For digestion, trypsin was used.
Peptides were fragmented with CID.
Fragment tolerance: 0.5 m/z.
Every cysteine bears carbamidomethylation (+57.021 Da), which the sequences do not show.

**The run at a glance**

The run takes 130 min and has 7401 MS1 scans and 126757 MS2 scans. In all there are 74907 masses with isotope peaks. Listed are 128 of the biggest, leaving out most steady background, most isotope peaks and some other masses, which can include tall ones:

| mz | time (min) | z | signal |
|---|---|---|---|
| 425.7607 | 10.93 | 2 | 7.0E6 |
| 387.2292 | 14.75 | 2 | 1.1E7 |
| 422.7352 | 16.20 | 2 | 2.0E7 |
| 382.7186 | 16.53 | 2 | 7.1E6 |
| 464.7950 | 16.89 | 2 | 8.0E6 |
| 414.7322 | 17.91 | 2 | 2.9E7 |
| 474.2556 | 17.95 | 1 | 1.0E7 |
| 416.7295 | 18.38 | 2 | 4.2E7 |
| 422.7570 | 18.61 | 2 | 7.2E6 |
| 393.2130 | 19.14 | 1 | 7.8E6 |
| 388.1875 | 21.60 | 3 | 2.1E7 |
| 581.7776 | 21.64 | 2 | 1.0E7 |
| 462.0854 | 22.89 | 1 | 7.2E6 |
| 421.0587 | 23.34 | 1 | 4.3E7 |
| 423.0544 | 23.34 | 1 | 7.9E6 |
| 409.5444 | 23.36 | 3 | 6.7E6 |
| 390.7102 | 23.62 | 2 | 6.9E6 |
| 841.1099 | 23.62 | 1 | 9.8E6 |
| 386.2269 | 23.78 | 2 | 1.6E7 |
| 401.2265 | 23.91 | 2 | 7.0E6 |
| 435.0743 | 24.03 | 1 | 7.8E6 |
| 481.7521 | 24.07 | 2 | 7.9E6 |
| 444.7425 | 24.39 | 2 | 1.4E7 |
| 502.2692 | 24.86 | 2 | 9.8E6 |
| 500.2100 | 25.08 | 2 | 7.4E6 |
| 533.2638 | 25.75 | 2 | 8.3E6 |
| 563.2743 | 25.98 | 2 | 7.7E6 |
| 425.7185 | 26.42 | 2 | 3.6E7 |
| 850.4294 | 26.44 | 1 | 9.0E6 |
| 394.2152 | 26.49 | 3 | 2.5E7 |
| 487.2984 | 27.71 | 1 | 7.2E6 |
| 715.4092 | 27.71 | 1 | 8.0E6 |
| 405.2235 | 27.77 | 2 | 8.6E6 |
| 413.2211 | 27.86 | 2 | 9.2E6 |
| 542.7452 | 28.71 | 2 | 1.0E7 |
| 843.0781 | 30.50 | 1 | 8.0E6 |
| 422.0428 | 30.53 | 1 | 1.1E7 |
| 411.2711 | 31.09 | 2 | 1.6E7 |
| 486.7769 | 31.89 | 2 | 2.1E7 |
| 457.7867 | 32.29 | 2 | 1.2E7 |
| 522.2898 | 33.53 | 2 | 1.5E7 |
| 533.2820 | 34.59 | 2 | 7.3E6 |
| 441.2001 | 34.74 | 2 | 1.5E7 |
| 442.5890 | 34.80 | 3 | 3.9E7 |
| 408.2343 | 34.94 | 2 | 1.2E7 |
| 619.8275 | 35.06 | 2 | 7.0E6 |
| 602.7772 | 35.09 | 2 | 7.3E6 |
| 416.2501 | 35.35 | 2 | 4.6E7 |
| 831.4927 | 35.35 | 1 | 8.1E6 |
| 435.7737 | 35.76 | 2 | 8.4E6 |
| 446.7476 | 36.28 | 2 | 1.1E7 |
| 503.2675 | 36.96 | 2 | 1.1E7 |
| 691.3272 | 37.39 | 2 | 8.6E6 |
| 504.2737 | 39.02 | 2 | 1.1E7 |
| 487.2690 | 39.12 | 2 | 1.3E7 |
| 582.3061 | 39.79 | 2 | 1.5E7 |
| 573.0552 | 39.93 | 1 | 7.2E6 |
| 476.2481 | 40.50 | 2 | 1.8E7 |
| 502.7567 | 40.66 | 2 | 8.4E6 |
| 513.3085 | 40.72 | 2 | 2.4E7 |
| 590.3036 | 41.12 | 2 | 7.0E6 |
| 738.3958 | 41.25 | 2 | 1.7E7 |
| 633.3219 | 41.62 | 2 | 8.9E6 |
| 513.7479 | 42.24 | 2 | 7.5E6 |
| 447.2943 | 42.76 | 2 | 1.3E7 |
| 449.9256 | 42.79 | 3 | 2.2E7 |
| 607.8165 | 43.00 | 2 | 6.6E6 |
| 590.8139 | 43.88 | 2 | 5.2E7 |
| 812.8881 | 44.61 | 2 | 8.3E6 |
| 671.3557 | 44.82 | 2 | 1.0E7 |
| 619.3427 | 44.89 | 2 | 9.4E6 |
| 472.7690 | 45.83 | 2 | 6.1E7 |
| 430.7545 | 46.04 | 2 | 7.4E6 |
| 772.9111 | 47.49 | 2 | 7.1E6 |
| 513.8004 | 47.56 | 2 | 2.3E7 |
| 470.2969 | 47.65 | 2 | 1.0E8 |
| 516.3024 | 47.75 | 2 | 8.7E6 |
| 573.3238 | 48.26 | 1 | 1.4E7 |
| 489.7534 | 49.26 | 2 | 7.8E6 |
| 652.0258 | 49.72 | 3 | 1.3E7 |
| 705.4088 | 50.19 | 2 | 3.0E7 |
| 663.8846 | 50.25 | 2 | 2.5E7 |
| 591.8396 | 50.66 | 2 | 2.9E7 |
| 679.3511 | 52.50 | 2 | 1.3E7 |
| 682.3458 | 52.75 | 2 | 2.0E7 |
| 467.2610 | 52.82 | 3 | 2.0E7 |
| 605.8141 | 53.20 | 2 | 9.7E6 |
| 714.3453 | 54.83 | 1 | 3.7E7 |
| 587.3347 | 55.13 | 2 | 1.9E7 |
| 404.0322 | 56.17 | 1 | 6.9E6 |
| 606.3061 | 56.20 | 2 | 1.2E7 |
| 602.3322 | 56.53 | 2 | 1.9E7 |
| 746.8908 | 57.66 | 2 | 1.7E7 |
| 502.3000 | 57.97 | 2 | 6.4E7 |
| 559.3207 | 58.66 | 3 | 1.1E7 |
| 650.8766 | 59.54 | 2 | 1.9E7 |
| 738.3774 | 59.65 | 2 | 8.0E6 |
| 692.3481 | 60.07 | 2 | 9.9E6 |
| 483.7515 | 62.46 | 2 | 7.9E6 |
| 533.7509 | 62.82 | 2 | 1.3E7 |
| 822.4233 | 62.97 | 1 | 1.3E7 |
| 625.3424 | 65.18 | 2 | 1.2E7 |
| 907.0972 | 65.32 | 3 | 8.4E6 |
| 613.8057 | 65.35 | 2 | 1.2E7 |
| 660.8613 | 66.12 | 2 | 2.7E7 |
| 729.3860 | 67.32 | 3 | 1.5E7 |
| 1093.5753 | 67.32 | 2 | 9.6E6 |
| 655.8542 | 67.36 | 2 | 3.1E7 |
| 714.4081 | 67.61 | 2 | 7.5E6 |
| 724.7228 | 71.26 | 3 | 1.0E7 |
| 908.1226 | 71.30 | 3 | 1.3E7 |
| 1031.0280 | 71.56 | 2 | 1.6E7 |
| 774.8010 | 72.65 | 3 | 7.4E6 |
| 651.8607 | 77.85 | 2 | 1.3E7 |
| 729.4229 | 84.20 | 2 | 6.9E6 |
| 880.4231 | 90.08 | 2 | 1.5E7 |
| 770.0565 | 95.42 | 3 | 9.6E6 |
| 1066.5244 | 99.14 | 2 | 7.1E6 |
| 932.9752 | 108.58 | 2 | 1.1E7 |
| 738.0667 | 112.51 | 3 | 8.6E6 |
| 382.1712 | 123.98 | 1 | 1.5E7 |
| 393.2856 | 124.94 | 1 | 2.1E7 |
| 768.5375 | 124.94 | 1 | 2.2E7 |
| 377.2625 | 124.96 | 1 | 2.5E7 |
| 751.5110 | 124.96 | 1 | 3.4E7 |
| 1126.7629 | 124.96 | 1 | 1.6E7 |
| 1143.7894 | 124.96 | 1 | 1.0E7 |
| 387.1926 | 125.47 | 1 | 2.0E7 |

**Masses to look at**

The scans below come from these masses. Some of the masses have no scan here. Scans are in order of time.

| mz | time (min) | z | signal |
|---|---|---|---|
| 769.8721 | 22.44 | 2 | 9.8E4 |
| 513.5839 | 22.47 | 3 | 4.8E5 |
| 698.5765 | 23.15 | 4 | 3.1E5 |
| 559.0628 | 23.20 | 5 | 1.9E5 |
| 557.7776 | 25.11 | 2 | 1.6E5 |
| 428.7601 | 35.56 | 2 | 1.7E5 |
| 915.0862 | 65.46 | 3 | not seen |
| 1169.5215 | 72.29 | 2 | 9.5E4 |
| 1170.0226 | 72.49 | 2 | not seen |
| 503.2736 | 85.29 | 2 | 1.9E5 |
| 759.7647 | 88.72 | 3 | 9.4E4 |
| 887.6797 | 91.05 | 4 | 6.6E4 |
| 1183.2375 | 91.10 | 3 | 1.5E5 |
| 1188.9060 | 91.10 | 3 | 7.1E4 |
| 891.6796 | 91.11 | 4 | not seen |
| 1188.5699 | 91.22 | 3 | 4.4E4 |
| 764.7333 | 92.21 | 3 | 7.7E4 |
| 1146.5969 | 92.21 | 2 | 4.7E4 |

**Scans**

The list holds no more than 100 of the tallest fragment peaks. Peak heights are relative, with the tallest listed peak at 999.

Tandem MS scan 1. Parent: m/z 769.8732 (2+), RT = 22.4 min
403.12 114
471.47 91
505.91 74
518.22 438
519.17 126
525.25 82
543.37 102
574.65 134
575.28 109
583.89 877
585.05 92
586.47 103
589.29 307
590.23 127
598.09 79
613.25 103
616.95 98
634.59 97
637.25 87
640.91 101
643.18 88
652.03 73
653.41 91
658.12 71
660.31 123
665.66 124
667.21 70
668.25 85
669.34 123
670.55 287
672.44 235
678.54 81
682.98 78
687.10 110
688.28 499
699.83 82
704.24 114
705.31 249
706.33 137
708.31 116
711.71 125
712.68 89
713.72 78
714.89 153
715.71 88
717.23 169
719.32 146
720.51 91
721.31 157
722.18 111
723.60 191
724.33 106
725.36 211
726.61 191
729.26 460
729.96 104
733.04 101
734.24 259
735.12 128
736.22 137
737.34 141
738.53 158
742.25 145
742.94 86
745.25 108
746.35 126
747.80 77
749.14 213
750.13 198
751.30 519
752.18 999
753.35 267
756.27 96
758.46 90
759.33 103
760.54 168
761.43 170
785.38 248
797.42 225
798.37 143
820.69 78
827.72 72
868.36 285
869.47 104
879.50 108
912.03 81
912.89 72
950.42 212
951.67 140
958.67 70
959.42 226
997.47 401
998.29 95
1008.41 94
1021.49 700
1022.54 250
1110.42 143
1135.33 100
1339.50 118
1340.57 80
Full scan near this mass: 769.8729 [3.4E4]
Peaks accounted for: y3-H2O = 403.12, y4 = 518.22, y4 M+1 = 519.17, b6-NH3 = 525.25, y5 = 589.29, y5 M+1 = 590.23, y6 = 660.31, b8-H2O = 724.33, y7 = 797.42, y7 M+1 = 798.37, y8 = 868.36, y8 M+1 = 869.47, b9 = 879.50, b10 = 950.42, y9 = 997.47, y9 M+1 = 998.29, b11 = 1021.49, b11 M+1 = 1022.54, y10 = 1110.42
Possible identities:
1. AQASALEAHAAPNCK (0.99)

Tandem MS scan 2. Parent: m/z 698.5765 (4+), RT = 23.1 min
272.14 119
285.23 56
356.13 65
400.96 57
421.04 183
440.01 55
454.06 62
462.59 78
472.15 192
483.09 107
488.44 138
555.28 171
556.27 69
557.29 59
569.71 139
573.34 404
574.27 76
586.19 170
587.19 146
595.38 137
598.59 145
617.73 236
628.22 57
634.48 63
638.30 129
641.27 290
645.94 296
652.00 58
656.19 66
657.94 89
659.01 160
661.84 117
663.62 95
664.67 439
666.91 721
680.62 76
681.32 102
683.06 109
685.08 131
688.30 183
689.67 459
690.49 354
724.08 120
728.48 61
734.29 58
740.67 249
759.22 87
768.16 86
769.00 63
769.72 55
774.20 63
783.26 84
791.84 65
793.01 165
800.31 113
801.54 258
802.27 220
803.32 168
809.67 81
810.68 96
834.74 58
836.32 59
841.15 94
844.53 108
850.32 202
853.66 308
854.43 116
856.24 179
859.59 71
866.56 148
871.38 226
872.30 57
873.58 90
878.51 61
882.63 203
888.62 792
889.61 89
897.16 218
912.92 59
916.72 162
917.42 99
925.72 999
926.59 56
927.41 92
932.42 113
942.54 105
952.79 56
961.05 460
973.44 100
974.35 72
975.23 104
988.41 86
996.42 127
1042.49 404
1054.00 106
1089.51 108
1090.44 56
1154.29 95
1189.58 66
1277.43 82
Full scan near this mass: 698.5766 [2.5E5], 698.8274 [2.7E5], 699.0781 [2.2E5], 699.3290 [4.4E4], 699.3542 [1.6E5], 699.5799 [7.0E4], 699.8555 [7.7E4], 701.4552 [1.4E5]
Peaks accounted for: y2 = 272.14, a3 = 285.23, y4 = 472.15, y5-H2O = 555.28, y5 = 573.34, y5 M+1 = 574.27, y10^2 = 595.38, y19^3 or b15-H2O^2 = 664.67, y6 = 688.30, b16-H2O^2 = 728.48, b8-NH3 = 783.26, b17-H2O^2 = 793.01, b8 = 800.31, y15^2 = 853.66, y25^3 = 856.24, b18^2 = 866.56, b9 = 871.38, b9 M+1 = 872.30, y26^3 = 888.62, y16^2 = 897.16, y17^2 = 925.72, y8 = 932.42, b10 = 942.54, y18^2 = 961.05, y19^2 = 996.42, y9-H2O = 1042.49, y20^2 = 1054.00, y21^2 = 1089.51, y22^2 = 1154.29, y10 = 1189.58
Possible identities:
1. KPSATEADAAGSSGDKEEKEDDTTVPR (0.99)

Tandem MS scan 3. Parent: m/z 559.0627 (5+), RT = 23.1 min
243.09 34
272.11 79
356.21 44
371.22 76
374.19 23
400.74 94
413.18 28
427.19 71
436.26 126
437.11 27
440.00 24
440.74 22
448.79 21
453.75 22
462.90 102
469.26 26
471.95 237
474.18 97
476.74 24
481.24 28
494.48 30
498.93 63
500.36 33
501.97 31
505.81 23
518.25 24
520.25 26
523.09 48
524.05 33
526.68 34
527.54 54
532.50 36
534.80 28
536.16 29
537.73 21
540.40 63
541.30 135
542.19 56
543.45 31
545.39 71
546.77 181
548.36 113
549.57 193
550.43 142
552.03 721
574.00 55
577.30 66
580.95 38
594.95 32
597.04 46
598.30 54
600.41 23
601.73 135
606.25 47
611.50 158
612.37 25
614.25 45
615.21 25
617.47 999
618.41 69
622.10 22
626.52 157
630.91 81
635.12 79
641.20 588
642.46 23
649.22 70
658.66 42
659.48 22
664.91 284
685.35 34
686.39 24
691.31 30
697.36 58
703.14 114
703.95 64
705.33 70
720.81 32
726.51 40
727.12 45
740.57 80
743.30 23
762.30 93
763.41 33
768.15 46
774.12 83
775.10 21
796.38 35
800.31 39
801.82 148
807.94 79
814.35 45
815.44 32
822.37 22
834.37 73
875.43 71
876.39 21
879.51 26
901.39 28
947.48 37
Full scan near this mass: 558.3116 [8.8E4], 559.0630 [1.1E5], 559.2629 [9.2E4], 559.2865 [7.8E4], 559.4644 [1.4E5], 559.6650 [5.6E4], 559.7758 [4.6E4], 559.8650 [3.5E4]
Peaks accounted for: y2 = 272.11, y3 = 371.22, b8^2 = 400.74, b9^2 = 436.26, b10^2 = 471.95, b6 = 614.25, y17^3 = 617.47, y18^3 = 641.20, b7 = 685.35, y20^3 = 703.14, b22^3 = 740.57, b23^3 = 774.12, b8 = 800.31, b17^2 = 801.82
Possible identities:
1. KPSATEADAAGSSGDKEEKEDDTTVPR (0.99)

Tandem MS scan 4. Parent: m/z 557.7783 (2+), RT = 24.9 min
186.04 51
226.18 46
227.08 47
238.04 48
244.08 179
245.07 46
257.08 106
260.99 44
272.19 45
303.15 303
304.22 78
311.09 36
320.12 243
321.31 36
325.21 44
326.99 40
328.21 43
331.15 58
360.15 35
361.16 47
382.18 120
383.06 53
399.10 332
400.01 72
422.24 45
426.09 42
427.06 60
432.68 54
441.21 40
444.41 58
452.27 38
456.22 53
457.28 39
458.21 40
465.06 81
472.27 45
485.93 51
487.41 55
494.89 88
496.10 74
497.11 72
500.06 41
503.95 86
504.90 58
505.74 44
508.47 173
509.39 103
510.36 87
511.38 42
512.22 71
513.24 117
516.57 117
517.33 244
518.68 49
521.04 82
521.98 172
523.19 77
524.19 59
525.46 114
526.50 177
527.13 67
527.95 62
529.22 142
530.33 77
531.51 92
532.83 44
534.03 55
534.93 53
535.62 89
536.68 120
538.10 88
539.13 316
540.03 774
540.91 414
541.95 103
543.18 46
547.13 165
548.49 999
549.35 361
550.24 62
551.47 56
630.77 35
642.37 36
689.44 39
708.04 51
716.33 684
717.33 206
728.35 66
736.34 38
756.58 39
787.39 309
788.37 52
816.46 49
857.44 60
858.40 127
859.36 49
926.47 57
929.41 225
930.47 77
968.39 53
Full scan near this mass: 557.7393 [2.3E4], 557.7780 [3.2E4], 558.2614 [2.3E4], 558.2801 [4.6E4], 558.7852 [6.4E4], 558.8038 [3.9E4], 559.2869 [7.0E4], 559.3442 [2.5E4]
Peaks accounted for: b2 = 186.04, b3 = 257.08, b4-NH3 = 311.09, b4 = 328.21, b5-NH3 = 382.18, b5 = 399.10, b5 M+1 = 400.01, y10^2 = 529.22, parent-H2O^2 = 548.49, y6 = 716.33, y6 M+1 = 717.33, y7 = 787.39, y7 M+1 = 788.37, y8 = 858.40, y8 M+1 = 859.36, y9 = 929.41, y9 M+1 = 930.47
Possible identities:
1. GQAAAPSIEDR (0.95)

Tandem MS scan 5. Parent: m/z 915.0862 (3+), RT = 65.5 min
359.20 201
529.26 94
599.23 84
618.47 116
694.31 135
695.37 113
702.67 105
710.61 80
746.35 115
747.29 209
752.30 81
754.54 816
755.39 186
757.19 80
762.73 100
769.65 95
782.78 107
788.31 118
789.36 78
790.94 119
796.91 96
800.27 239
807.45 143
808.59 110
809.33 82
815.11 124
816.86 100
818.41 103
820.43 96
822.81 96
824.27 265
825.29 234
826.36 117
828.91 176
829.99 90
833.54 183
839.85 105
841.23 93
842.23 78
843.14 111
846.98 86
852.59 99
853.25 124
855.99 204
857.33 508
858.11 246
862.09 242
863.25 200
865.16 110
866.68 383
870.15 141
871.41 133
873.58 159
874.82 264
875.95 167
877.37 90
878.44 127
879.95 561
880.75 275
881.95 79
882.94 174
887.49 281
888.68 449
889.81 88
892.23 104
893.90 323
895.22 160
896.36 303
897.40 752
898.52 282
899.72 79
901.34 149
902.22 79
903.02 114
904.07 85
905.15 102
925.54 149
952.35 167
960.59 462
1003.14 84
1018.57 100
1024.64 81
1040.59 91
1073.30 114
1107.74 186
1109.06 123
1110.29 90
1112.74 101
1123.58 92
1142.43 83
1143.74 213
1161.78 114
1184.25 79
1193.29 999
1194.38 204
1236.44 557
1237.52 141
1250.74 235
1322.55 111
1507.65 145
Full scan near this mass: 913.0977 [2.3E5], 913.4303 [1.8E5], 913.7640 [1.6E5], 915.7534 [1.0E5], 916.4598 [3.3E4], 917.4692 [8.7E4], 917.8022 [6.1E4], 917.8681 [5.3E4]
Peaks accounted for: y3 = 359.20, y5 = 529.26, b5 = 599.23, b13^2 = 747.29, y13^2 = 754.54, b7 = 824.27, b15^2 = 852.59, y8 = 925.54, y17^2 = 960.59, y18^2 = 1024.64, y9 = 1040.59, y19^2 = 1073.30, b20^2 = 1143.74, b21-H2O^2 = 1184.25, b21^2 = 1193.29, b11 = 1236.44, b11 M+1 = 1237.52, y11 = 1250.74, y13 = 1507.65
Possible identities:
1. SCDHVPQPGEEPCPLDPWIAVPDK (0.99)

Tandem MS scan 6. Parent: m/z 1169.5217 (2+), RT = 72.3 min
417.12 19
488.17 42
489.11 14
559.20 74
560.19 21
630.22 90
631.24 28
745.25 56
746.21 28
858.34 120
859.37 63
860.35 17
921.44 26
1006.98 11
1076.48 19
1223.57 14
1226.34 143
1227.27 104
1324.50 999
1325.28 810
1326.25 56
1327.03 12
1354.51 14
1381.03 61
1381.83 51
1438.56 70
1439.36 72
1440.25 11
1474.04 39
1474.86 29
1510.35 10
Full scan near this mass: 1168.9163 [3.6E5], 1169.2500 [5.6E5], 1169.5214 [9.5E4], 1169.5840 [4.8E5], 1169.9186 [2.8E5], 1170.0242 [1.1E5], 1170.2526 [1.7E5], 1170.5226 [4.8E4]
Peaks accounted for: nothing assigned
Possible identities:
1. YSGDTPYSLMFGPDICGTQTK (0.60)

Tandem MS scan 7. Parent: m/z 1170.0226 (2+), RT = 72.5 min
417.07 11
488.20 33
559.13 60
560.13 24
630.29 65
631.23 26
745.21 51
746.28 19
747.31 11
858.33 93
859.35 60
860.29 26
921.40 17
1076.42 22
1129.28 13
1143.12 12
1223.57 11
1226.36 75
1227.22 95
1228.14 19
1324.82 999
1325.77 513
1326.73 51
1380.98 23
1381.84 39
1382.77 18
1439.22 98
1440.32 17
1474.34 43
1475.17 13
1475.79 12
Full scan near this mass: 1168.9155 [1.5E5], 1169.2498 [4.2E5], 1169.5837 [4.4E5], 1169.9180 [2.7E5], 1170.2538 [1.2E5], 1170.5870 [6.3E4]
Peaks accounted for: y10 = 1076.42
Possible identities:
1. YSGDTPYSLMFGPDICGTQTK selected as M+1 (0.60)

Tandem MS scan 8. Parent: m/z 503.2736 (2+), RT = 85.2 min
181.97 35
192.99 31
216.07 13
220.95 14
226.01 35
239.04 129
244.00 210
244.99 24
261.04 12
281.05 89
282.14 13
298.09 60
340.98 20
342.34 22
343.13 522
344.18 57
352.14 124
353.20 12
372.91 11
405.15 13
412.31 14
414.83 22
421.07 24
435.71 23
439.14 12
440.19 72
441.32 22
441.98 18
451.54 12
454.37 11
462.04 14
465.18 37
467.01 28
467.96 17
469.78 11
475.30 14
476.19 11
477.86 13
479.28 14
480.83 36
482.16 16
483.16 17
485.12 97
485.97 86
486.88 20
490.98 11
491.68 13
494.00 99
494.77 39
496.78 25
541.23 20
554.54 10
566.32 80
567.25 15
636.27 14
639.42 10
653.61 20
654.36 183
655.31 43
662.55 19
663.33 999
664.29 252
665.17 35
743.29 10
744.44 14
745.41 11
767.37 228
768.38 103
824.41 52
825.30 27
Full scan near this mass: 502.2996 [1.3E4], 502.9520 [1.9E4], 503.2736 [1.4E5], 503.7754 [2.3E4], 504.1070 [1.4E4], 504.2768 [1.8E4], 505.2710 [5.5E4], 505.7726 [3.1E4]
Peaks accounted for: y1 = 181.97, b2-H2O = 226.01, y2 = 239.04, b2 = 244.00, b3 = 343.13, y3 = 352.14, y3 M+1 = 353.20, b4 = 440.19, b4 M+1 = 441.32, y4 = 465.18, parent-H2O^2 = 494.00, y5 = 566.32, y5 M+1 = 567.25, b6 = 654.36, b6 M+1 = 655.31, y6 = 663.33, y6 M+1 = 664.29, b7 = 767.37, b7 M+1 = 768.38, b8 = 824.41, b8 M+1 = 825.30
Possible identities:
1. GWVPTLLGY (0.65)
2. GWVPTLIGY (0.30)
The I/L forms fit the peaks equally well.

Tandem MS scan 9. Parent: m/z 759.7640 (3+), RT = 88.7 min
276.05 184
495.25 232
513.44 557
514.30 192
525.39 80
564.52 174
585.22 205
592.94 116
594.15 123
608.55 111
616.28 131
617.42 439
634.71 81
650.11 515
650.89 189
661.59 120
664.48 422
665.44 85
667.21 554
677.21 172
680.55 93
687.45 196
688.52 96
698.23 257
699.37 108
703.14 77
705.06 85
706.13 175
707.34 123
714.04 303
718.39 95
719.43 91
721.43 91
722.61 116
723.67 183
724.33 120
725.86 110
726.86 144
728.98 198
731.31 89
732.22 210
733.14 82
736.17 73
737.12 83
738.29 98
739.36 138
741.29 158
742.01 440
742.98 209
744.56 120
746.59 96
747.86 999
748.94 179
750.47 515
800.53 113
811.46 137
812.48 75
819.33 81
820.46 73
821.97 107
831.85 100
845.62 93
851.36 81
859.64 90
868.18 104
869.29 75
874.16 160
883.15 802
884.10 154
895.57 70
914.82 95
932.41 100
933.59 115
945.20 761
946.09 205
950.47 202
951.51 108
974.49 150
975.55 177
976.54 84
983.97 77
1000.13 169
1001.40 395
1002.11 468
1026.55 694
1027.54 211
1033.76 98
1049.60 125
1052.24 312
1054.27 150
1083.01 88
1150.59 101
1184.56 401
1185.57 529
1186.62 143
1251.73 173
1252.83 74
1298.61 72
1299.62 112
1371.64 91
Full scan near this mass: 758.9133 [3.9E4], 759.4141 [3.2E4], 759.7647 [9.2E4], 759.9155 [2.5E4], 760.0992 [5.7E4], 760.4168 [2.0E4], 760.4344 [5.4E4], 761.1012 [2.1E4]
Peaks accounted for: y2 = 276.05, b6-H2O = 495.25, b12^2 = 525.39, y10^2 = 564.52, y5 = 616.28, b14-H2O^2 = 617.42, y12^2 = 664.48, y6 = 687.45, y6 M+1 = 688.52, y13^2 = 714.04, b16^2 = 739.36, y7 = 800.53, b10 = 851.36, y17^2 = 883.15, b19^2 = 895.57, b20^2 = 945.20, b11 = 950.47, b11 M+1 = 951.51, b21^2 = 1001.40, y9 = 1026.55, y9 M+1 = 1027.54, b12 = 1049.60, b22^2 = 1052.24, y21^2 = 1054.27, b13 = 1150.59, b14 = 1251.73, b14 M+1 = 1252.83
Possible identities:
1. GIGN[+0.9840]GIPLGAVVTTPEIAQVLTR (0.90)

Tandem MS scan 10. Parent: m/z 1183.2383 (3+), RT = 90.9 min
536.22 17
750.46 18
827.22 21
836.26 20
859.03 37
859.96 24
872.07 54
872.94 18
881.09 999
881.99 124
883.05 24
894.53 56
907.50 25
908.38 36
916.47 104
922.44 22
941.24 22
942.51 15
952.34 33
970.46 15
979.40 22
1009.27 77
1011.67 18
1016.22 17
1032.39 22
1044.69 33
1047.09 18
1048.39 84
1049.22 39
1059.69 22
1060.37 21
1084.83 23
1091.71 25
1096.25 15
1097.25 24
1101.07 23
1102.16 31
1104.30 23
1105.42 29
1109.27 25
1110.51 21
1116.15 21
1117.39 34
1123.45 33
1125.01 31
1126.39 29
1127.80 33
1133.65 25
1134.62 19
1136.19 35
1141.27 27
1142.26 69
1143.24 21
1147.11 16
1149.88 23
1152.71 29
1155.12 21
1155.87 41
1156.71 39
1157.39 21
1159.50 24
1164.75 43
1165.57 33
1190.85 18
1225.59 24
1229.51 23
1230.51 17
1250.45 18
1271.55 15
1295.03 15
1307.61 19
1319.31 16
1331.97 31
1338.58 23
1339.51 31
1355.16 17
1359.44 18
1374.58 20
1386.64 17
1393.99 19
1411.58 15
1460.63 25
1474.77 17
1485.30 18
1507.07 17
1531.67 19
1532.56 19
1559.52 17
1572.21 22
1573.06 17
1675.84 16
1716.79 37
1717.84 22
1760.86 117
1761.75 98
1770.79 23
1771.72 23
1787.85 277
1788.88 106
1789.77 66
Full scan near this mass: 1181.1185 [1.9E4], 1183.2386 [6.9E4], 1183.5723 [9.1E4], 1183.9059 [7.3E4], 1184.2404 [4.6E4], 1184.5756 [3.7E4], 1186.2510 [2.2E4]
Peaks accounted for: b17^2 = 859.03, y16^2 = 881.09, b18^2 = 894.53, y8 = 908.38, y17^2 = 916.47, y20^2 = 1044.69, y23^2 = 1229.51, y12 = 1338.58, b14 = 1460.63, b31^2 = 1572.21, b17 = 1716.79, b17 M+1 = 1717.84, y16 = 1760.86, y16 M+1 = 1761.75, b18-NH3 = 1770.79, b18-NH3 M+1 = 1771.72, b18 = 1787.85, b18 M+1 = 1788.88
Possible identities:
1. AASAIESFALEQLEANAAPPEVSELTSADVMEEK (0.90)

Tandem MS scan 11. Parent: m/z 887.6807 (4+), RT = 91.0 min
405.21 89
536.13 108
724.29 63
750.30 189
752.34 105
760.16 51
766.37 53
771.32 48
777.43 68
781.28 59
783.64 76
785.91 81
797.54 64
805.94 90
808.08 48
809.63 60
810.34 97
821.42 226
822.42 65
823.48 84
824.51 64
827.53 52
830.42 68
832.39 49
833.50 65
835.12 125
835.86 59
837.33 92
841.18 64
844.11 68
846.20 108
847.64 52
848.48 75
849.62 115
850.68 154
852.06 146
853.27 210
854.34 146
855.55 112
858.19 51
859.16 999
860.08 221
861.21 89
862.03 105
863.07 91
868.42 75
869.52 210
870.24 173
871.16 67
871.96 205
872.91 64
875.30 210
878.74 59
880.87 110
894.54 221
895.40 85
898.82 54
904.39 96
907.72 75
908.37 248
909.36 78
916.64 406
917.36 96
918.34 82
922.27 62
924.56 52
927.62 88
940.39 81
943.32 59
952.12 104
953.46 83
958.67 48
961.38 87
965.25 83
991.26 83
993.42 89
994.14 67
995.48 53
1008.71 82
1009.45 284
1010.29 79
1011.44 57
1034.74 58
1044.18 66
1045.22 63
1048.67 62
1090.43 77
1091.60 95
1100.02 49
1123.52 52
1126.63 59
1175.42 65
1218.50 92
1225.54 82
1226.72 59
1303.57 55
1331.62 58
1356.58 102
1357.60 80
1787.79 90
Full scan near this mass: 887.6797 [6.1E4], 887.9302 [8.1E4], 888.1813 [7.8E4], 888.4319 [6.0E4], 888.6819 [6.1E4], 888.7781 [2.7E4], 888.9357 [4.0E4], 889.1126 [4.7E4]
The same neutral mass as scan 10, in a different charge state and at about the same time. Recurring here: that scan's b17^2, b18, b18^2, y8, y16^2 and y17^2.
Peaks accounted for: y3 = 405.21, y4 = 536.13, y6 = 750.30, b8 = 777.43, y7 = 821.42, y7 M+1 = 822.42, b9-H2O = 830.42, y15^2 = 832.39, b9 = 848.48, b17^2 = 859.16, y16^2 = 880.87, b18^2 = 894.54, y8 = 908.37, y8 M+1 = 909.36, y17^2 = 916.64, y18^2 = 952.12, b10 = 961.38, y9 = 1009.45, y9 M+1 = 1010.29, b11 = 1090.43, y21-H2O^2 = 1100.02, b12 = 1218.50, b13 = 1331.62, b18 = 1787.79
Possible identities:
1. AASAIESFALEQLEANAAPPEVSELTSADVMEEK (0.99)

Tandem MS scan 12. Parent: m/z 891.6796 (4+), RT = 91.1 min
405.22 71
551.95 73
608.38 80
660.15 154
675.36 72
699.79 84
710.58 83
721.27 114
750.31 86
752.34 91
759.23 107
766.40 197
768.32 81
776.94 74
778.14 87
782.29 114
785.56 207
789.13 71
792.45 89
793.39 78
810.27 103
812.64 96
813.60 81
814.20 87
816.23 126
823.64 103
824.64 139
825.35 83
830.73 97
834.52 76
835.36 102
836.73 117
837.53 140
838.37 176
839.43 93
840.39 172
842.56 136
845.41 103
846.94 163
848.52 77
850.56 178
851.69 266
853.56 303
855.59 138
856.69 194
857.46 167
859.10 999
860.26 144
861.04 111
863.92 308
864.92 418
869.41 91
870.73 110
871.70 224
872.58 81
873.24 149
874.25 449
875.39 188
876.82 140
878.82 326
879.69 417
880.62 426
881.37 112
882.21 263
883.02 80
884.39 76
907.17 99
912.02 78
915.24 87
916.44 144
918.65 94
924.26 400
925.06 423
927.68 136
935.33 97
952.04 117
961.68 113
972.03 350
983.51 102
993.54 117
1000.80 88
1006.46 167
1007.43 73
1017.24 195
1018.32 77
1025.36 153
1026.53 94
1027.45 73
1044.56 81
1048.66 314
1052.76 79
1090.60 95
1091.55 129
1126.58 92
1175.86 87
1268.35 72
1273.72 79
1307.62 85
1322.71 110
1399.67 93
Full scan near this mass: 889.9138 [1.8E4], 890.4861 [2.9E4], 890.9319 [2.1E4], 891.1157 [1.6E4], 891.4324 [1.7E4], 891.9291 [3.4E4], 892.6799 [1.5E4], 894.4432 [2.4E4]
Against scan 11, the neutral mass is about 16.00 Da heavier. Recurring here: scan 11's b9, b10, b11, b17^2 and y3. Moved by the same mass: scan 11's y6 to 766.40, y7 to 837.53, y8 to 924.26, y9 to 1025.36.
Peaks accounted for: y3 = 405.22, y6 = 766.40, y7 = 837.53, b9 = 848.52, b17^2 = 859.10, y8 = 924.26, b10 = 961.68, y19^2 = 1017.24, y9 = 1025.36, y9 M+1 = 1026.53, y20^2 = 1052.76, b11 = 1090.60, b28^2 = 1399.67
Possible identities:
1. AASAIESFALEQLEANAAPPEVSELTSADVM[+15.9949]EEK (0.90)

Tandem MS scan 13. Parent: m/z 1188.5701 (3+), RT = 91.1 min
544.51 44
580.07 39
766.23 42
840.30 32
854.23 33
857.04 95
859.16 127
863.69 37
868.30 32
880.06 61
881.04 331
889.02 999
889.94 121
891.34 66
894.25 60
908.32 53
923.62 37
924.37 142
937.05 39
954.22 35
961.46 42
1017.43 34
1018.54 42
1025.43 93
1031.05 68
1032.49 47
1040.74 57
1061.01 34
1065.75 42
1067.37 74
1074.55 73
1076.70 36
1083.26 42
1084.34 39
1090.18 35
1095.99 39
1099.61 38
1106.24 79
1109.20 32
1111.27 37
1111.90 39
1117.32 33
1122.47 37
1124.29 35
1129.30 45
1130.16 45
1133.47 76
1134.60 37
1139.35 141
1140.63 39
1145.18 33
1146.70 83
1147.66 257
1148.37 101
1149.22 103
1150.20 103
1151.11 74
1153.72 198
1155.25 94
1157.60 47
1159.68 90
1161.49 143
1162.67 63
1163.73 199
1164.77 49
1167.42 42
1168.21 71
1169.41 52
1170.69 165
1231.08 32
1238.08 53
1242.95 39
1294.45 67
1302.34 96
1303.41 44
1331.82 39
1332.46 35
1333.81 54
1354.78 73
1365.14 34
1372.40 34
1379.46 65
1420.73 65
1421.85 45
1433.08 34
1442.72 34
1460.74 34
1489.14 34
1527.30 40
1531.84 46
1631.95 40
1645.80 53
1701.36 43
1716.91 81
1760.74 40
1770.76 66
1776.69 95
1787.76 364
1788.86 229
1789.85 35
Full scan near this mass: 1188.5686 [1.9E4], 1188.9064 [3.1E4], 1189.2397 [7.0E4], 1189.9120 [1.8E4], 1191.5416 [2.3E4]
Same neutral mass as scan 12, at another charge and at about the same time. Shared peaks include that scan's b10, b17^2, y6, y8 and y9.
Peaks accounted for: y6 = 766.23, b17^2 = 859.16, b26^3 = 881.04, y16^2 = 889.02, y8 = 924.37, b10 = 961.46, y9 = 1025.43, b23^2 = 1149.22, y24^2 = 1302.34, b14-H2O = 1442.72, b14 = 1460.74, b15 = 1531.84, b16 = 1645.80, b17 = 1716.91, y16 = 1776.69, b18 = 1787.76, b18 M+1 = 1788.86
Possible identities:
1. AASAIESFALEQLEANAAPPEVSELTSADVM[+15.9949]EEK (0.90)

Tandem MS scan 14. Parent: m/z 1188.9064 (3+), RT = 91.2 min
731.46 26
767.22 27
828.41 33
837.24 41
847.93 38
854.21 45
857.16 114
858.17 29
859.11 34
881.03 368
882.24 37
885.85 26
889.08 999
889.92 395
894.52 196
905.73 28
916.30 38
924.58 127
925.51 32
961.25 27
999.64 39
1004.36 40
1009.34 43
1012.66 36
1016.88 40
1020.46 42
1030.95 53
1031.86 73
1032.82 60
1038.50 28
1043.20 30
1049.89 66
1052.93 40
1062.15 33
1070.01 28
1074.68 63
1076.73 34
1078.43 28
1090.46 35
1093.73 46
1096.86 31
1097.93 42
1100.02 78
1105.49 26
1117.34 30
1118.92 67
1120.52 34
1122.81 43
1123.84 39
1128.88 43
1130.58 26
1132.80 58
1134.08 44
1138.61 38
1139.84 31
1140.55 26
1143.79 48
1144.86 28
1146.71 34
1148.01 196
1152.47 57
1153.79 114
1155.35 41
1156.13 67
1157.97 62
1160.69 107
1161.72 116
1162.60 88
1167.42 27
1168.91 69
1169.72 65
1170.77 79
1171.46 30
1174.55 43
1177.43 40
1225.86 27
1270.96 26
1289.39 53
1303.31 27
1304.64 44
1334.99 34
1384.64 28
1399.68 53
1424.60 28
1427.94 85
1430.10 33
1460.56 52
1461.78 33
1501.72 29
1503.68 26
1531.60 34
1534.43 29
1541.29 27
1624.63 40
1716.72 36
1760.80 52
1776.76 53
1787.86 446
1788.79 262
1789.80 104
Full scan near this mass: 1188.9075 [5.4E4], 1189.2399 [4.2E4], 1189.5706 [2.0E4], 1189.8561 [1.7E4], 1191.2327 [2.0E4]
Peaks accounted for: y16^2 = 889.08, b18^2 = 894.52, y17^2 or y8 = 924.58, b11 = 1090.46, y10 = 1138.61, b17 = 1716.72, y16 = 1776.76, b18 = 1787.86, b18 M+1 = 1788.79
Possible identities:
1. AASAIESFALEQLEANAAPPEVSELTSADVM[+15.9949]EEK selected as M+1 (0.85)

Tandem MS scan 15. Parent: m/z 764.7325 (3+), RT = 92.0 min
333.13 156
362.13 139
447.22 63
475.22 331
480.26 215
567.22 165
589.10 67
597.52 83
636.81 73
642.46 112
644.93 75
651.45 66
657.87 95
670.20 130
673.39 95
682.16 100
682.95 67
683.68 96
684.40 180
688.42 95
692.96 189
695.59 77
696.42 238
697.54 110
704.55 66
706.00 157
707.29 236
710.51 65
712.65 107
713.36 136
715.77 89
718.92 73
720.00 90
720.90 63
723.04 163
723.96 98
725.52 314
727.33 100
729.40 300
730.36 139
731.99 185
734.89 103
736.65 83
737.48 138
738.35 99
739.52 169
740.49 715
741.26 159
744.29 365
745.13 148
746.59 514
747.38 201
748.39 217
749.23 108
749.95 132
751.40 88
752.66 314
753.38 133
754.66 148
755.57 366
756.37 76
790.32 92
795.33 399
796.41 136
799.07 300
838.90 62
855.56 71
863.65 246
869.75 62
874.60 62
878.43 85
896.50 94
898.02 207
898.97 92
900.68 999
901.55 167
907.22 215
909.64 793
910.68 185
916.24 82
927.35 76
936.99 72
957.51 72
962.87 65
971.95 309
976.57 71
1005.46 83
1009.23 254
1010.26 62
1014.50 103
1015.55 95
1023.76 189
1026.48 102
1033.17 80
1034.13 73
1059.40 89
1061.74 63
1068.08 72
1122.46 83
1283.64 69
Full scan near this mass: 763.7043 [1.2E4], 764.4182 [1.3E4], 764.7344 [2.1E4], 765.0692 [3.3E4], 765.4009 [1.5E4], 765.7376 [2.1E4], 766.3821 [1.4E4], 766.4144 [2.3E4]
Peaks accounted for: y3 = 333.13, b3 = 362.13, a4 = 447.22, b4 = 475.22, y4 = 480.26, y5 = 567.22, b13^2 = 642.46, b14^2 = 692.96, y6 = 696.42, y6 M+1 = 697.54, y14^2 = 720.00, b7 or b15-H2O^2 = 740.49, y7 = 795.33, y7 M+1 = 796.41, b16^2 = 799.07, b17^2 = 863.65, b18^2 = 907.22, y18^2 = 909.64, b20^2 = 1009.23, y20^2 = 1023.76, b10 = 1026.48, b13 = 1283.64
Possible identities:
1. VFDLPAPNTASVATLVESFGTR (0.99)

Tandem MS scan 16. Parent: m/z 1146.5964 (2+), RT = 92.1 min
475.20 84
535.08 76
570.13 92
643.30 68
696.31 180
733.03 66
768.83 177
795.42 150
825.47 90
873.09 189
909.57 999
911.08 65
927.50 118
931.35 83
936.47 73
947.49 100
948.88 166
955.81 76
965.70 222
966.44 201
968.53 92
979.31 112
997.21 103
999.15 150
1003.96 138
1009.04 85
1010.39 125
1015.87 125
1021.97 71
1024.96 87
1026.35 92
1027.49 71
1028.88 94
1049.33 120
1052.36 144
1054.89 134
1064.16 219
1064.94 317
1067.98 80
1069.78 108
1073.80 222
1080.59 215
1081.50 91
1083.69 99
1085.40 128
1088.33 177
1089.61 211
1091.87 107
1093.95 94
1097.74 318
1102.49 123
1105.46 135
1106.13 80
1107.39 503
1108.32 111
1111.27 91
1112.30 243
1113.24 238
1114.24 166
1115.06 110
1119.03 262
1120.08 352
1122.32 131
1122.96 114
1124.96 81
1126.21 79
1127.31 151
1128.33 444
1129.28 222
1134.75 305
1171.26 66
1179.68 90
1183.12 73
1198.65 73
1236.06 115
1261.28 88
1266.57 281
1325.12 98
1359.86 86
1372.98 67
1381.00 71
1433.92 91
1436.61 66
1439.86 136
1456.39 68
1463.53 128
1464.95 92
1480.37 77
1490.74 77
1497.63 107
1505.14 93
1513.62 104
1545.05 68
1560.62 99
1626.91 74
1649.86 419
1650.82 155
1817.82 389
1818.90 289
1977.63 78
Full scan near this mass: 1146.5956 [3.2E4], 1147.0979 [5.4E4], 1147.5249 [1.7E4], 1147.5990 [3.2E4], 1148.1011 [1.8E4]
Same neutral mass as scan 15, at another charge and at about the same time. The peaks in common include that scan's b4, b10, y6, y7 and y18^2.
Peaks accounted for: b4 = 475.20, b6 = 643.30, y6 = 696.31, y7 = 795.42, y16^2 = 825.47, y18^2 = 909.57, a9 = 927.50, b10 = 1026.35, b10 M+1 = 1027.49, y10 = 1080.59, y10 M+1 = 1081.50, y11 = 1179.68, y12 = 1266.57, b15 = 1497.63, y16 = 1649.86, y16 M+1 = 1650.82, y18 = 1817.82, y18 M+1 = 1818.90
Possible identities:
1. VFDLPAPNTASVATLVESFGTR (0.90)

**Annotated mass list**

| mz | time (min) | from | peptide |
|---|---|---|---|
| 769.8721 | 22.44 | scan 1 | AQASALEAHAAPNCK |
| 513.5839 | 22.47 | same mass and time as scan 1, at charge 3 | AQASALEAHAAPNCK |
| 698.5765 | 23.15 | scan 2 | KPSATEADAAGSSGDKEEKEDDTTVPR |
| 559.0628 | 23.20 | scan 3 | KPSATEADAAGSSGDKEEKEDDTTVPR |
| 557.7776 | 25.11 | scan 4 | GQAAAPSIEDR |
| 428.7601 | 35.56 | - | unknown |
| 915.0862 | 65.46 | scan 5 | SCDHVPQPGEEPCPLDPWIAVPDK |
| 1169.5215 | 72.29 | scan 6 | YSGDTPYSLMFGPDICGTQTK (uncertain) |
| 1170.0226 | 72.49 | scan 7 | YSGDTPYSLMFGPDICGTQTK selected as M+1 (uncertain) |
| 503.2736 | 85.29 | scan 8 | GWVPTLLGY (I or L uncertain) |
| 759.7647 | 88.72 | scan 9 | GIGN[+0.9840]GIPLGAVVTTPEIAQVLTR |
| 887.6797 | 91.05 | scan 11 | AASAIESFALEQLEANAAPPEVSELTSADVMEEK |
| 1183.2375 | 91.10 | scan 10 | AASAIESFALEQLEANAAPPEVSELTSADVMEEK |
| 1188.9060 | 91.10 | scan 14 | AASAIESFALEQLEANAAPPEVSELTSADVM[+15.9949]EEK selected as M+1 |
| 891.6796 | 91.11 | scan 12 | AASAIESFALEQLEANAAPPEVSELTSADVM[+15.9949]EEK |
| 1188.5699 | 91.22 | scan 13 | AASAIESFALEQLEANAAPPEVSELTSADVM[+15.9949]EEK |
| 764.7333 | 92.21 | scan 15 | VFDLPAPNTASVATLVESFGTR |
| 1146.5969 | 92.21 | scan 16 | VFDLPAPNTASVATLVESFGTR |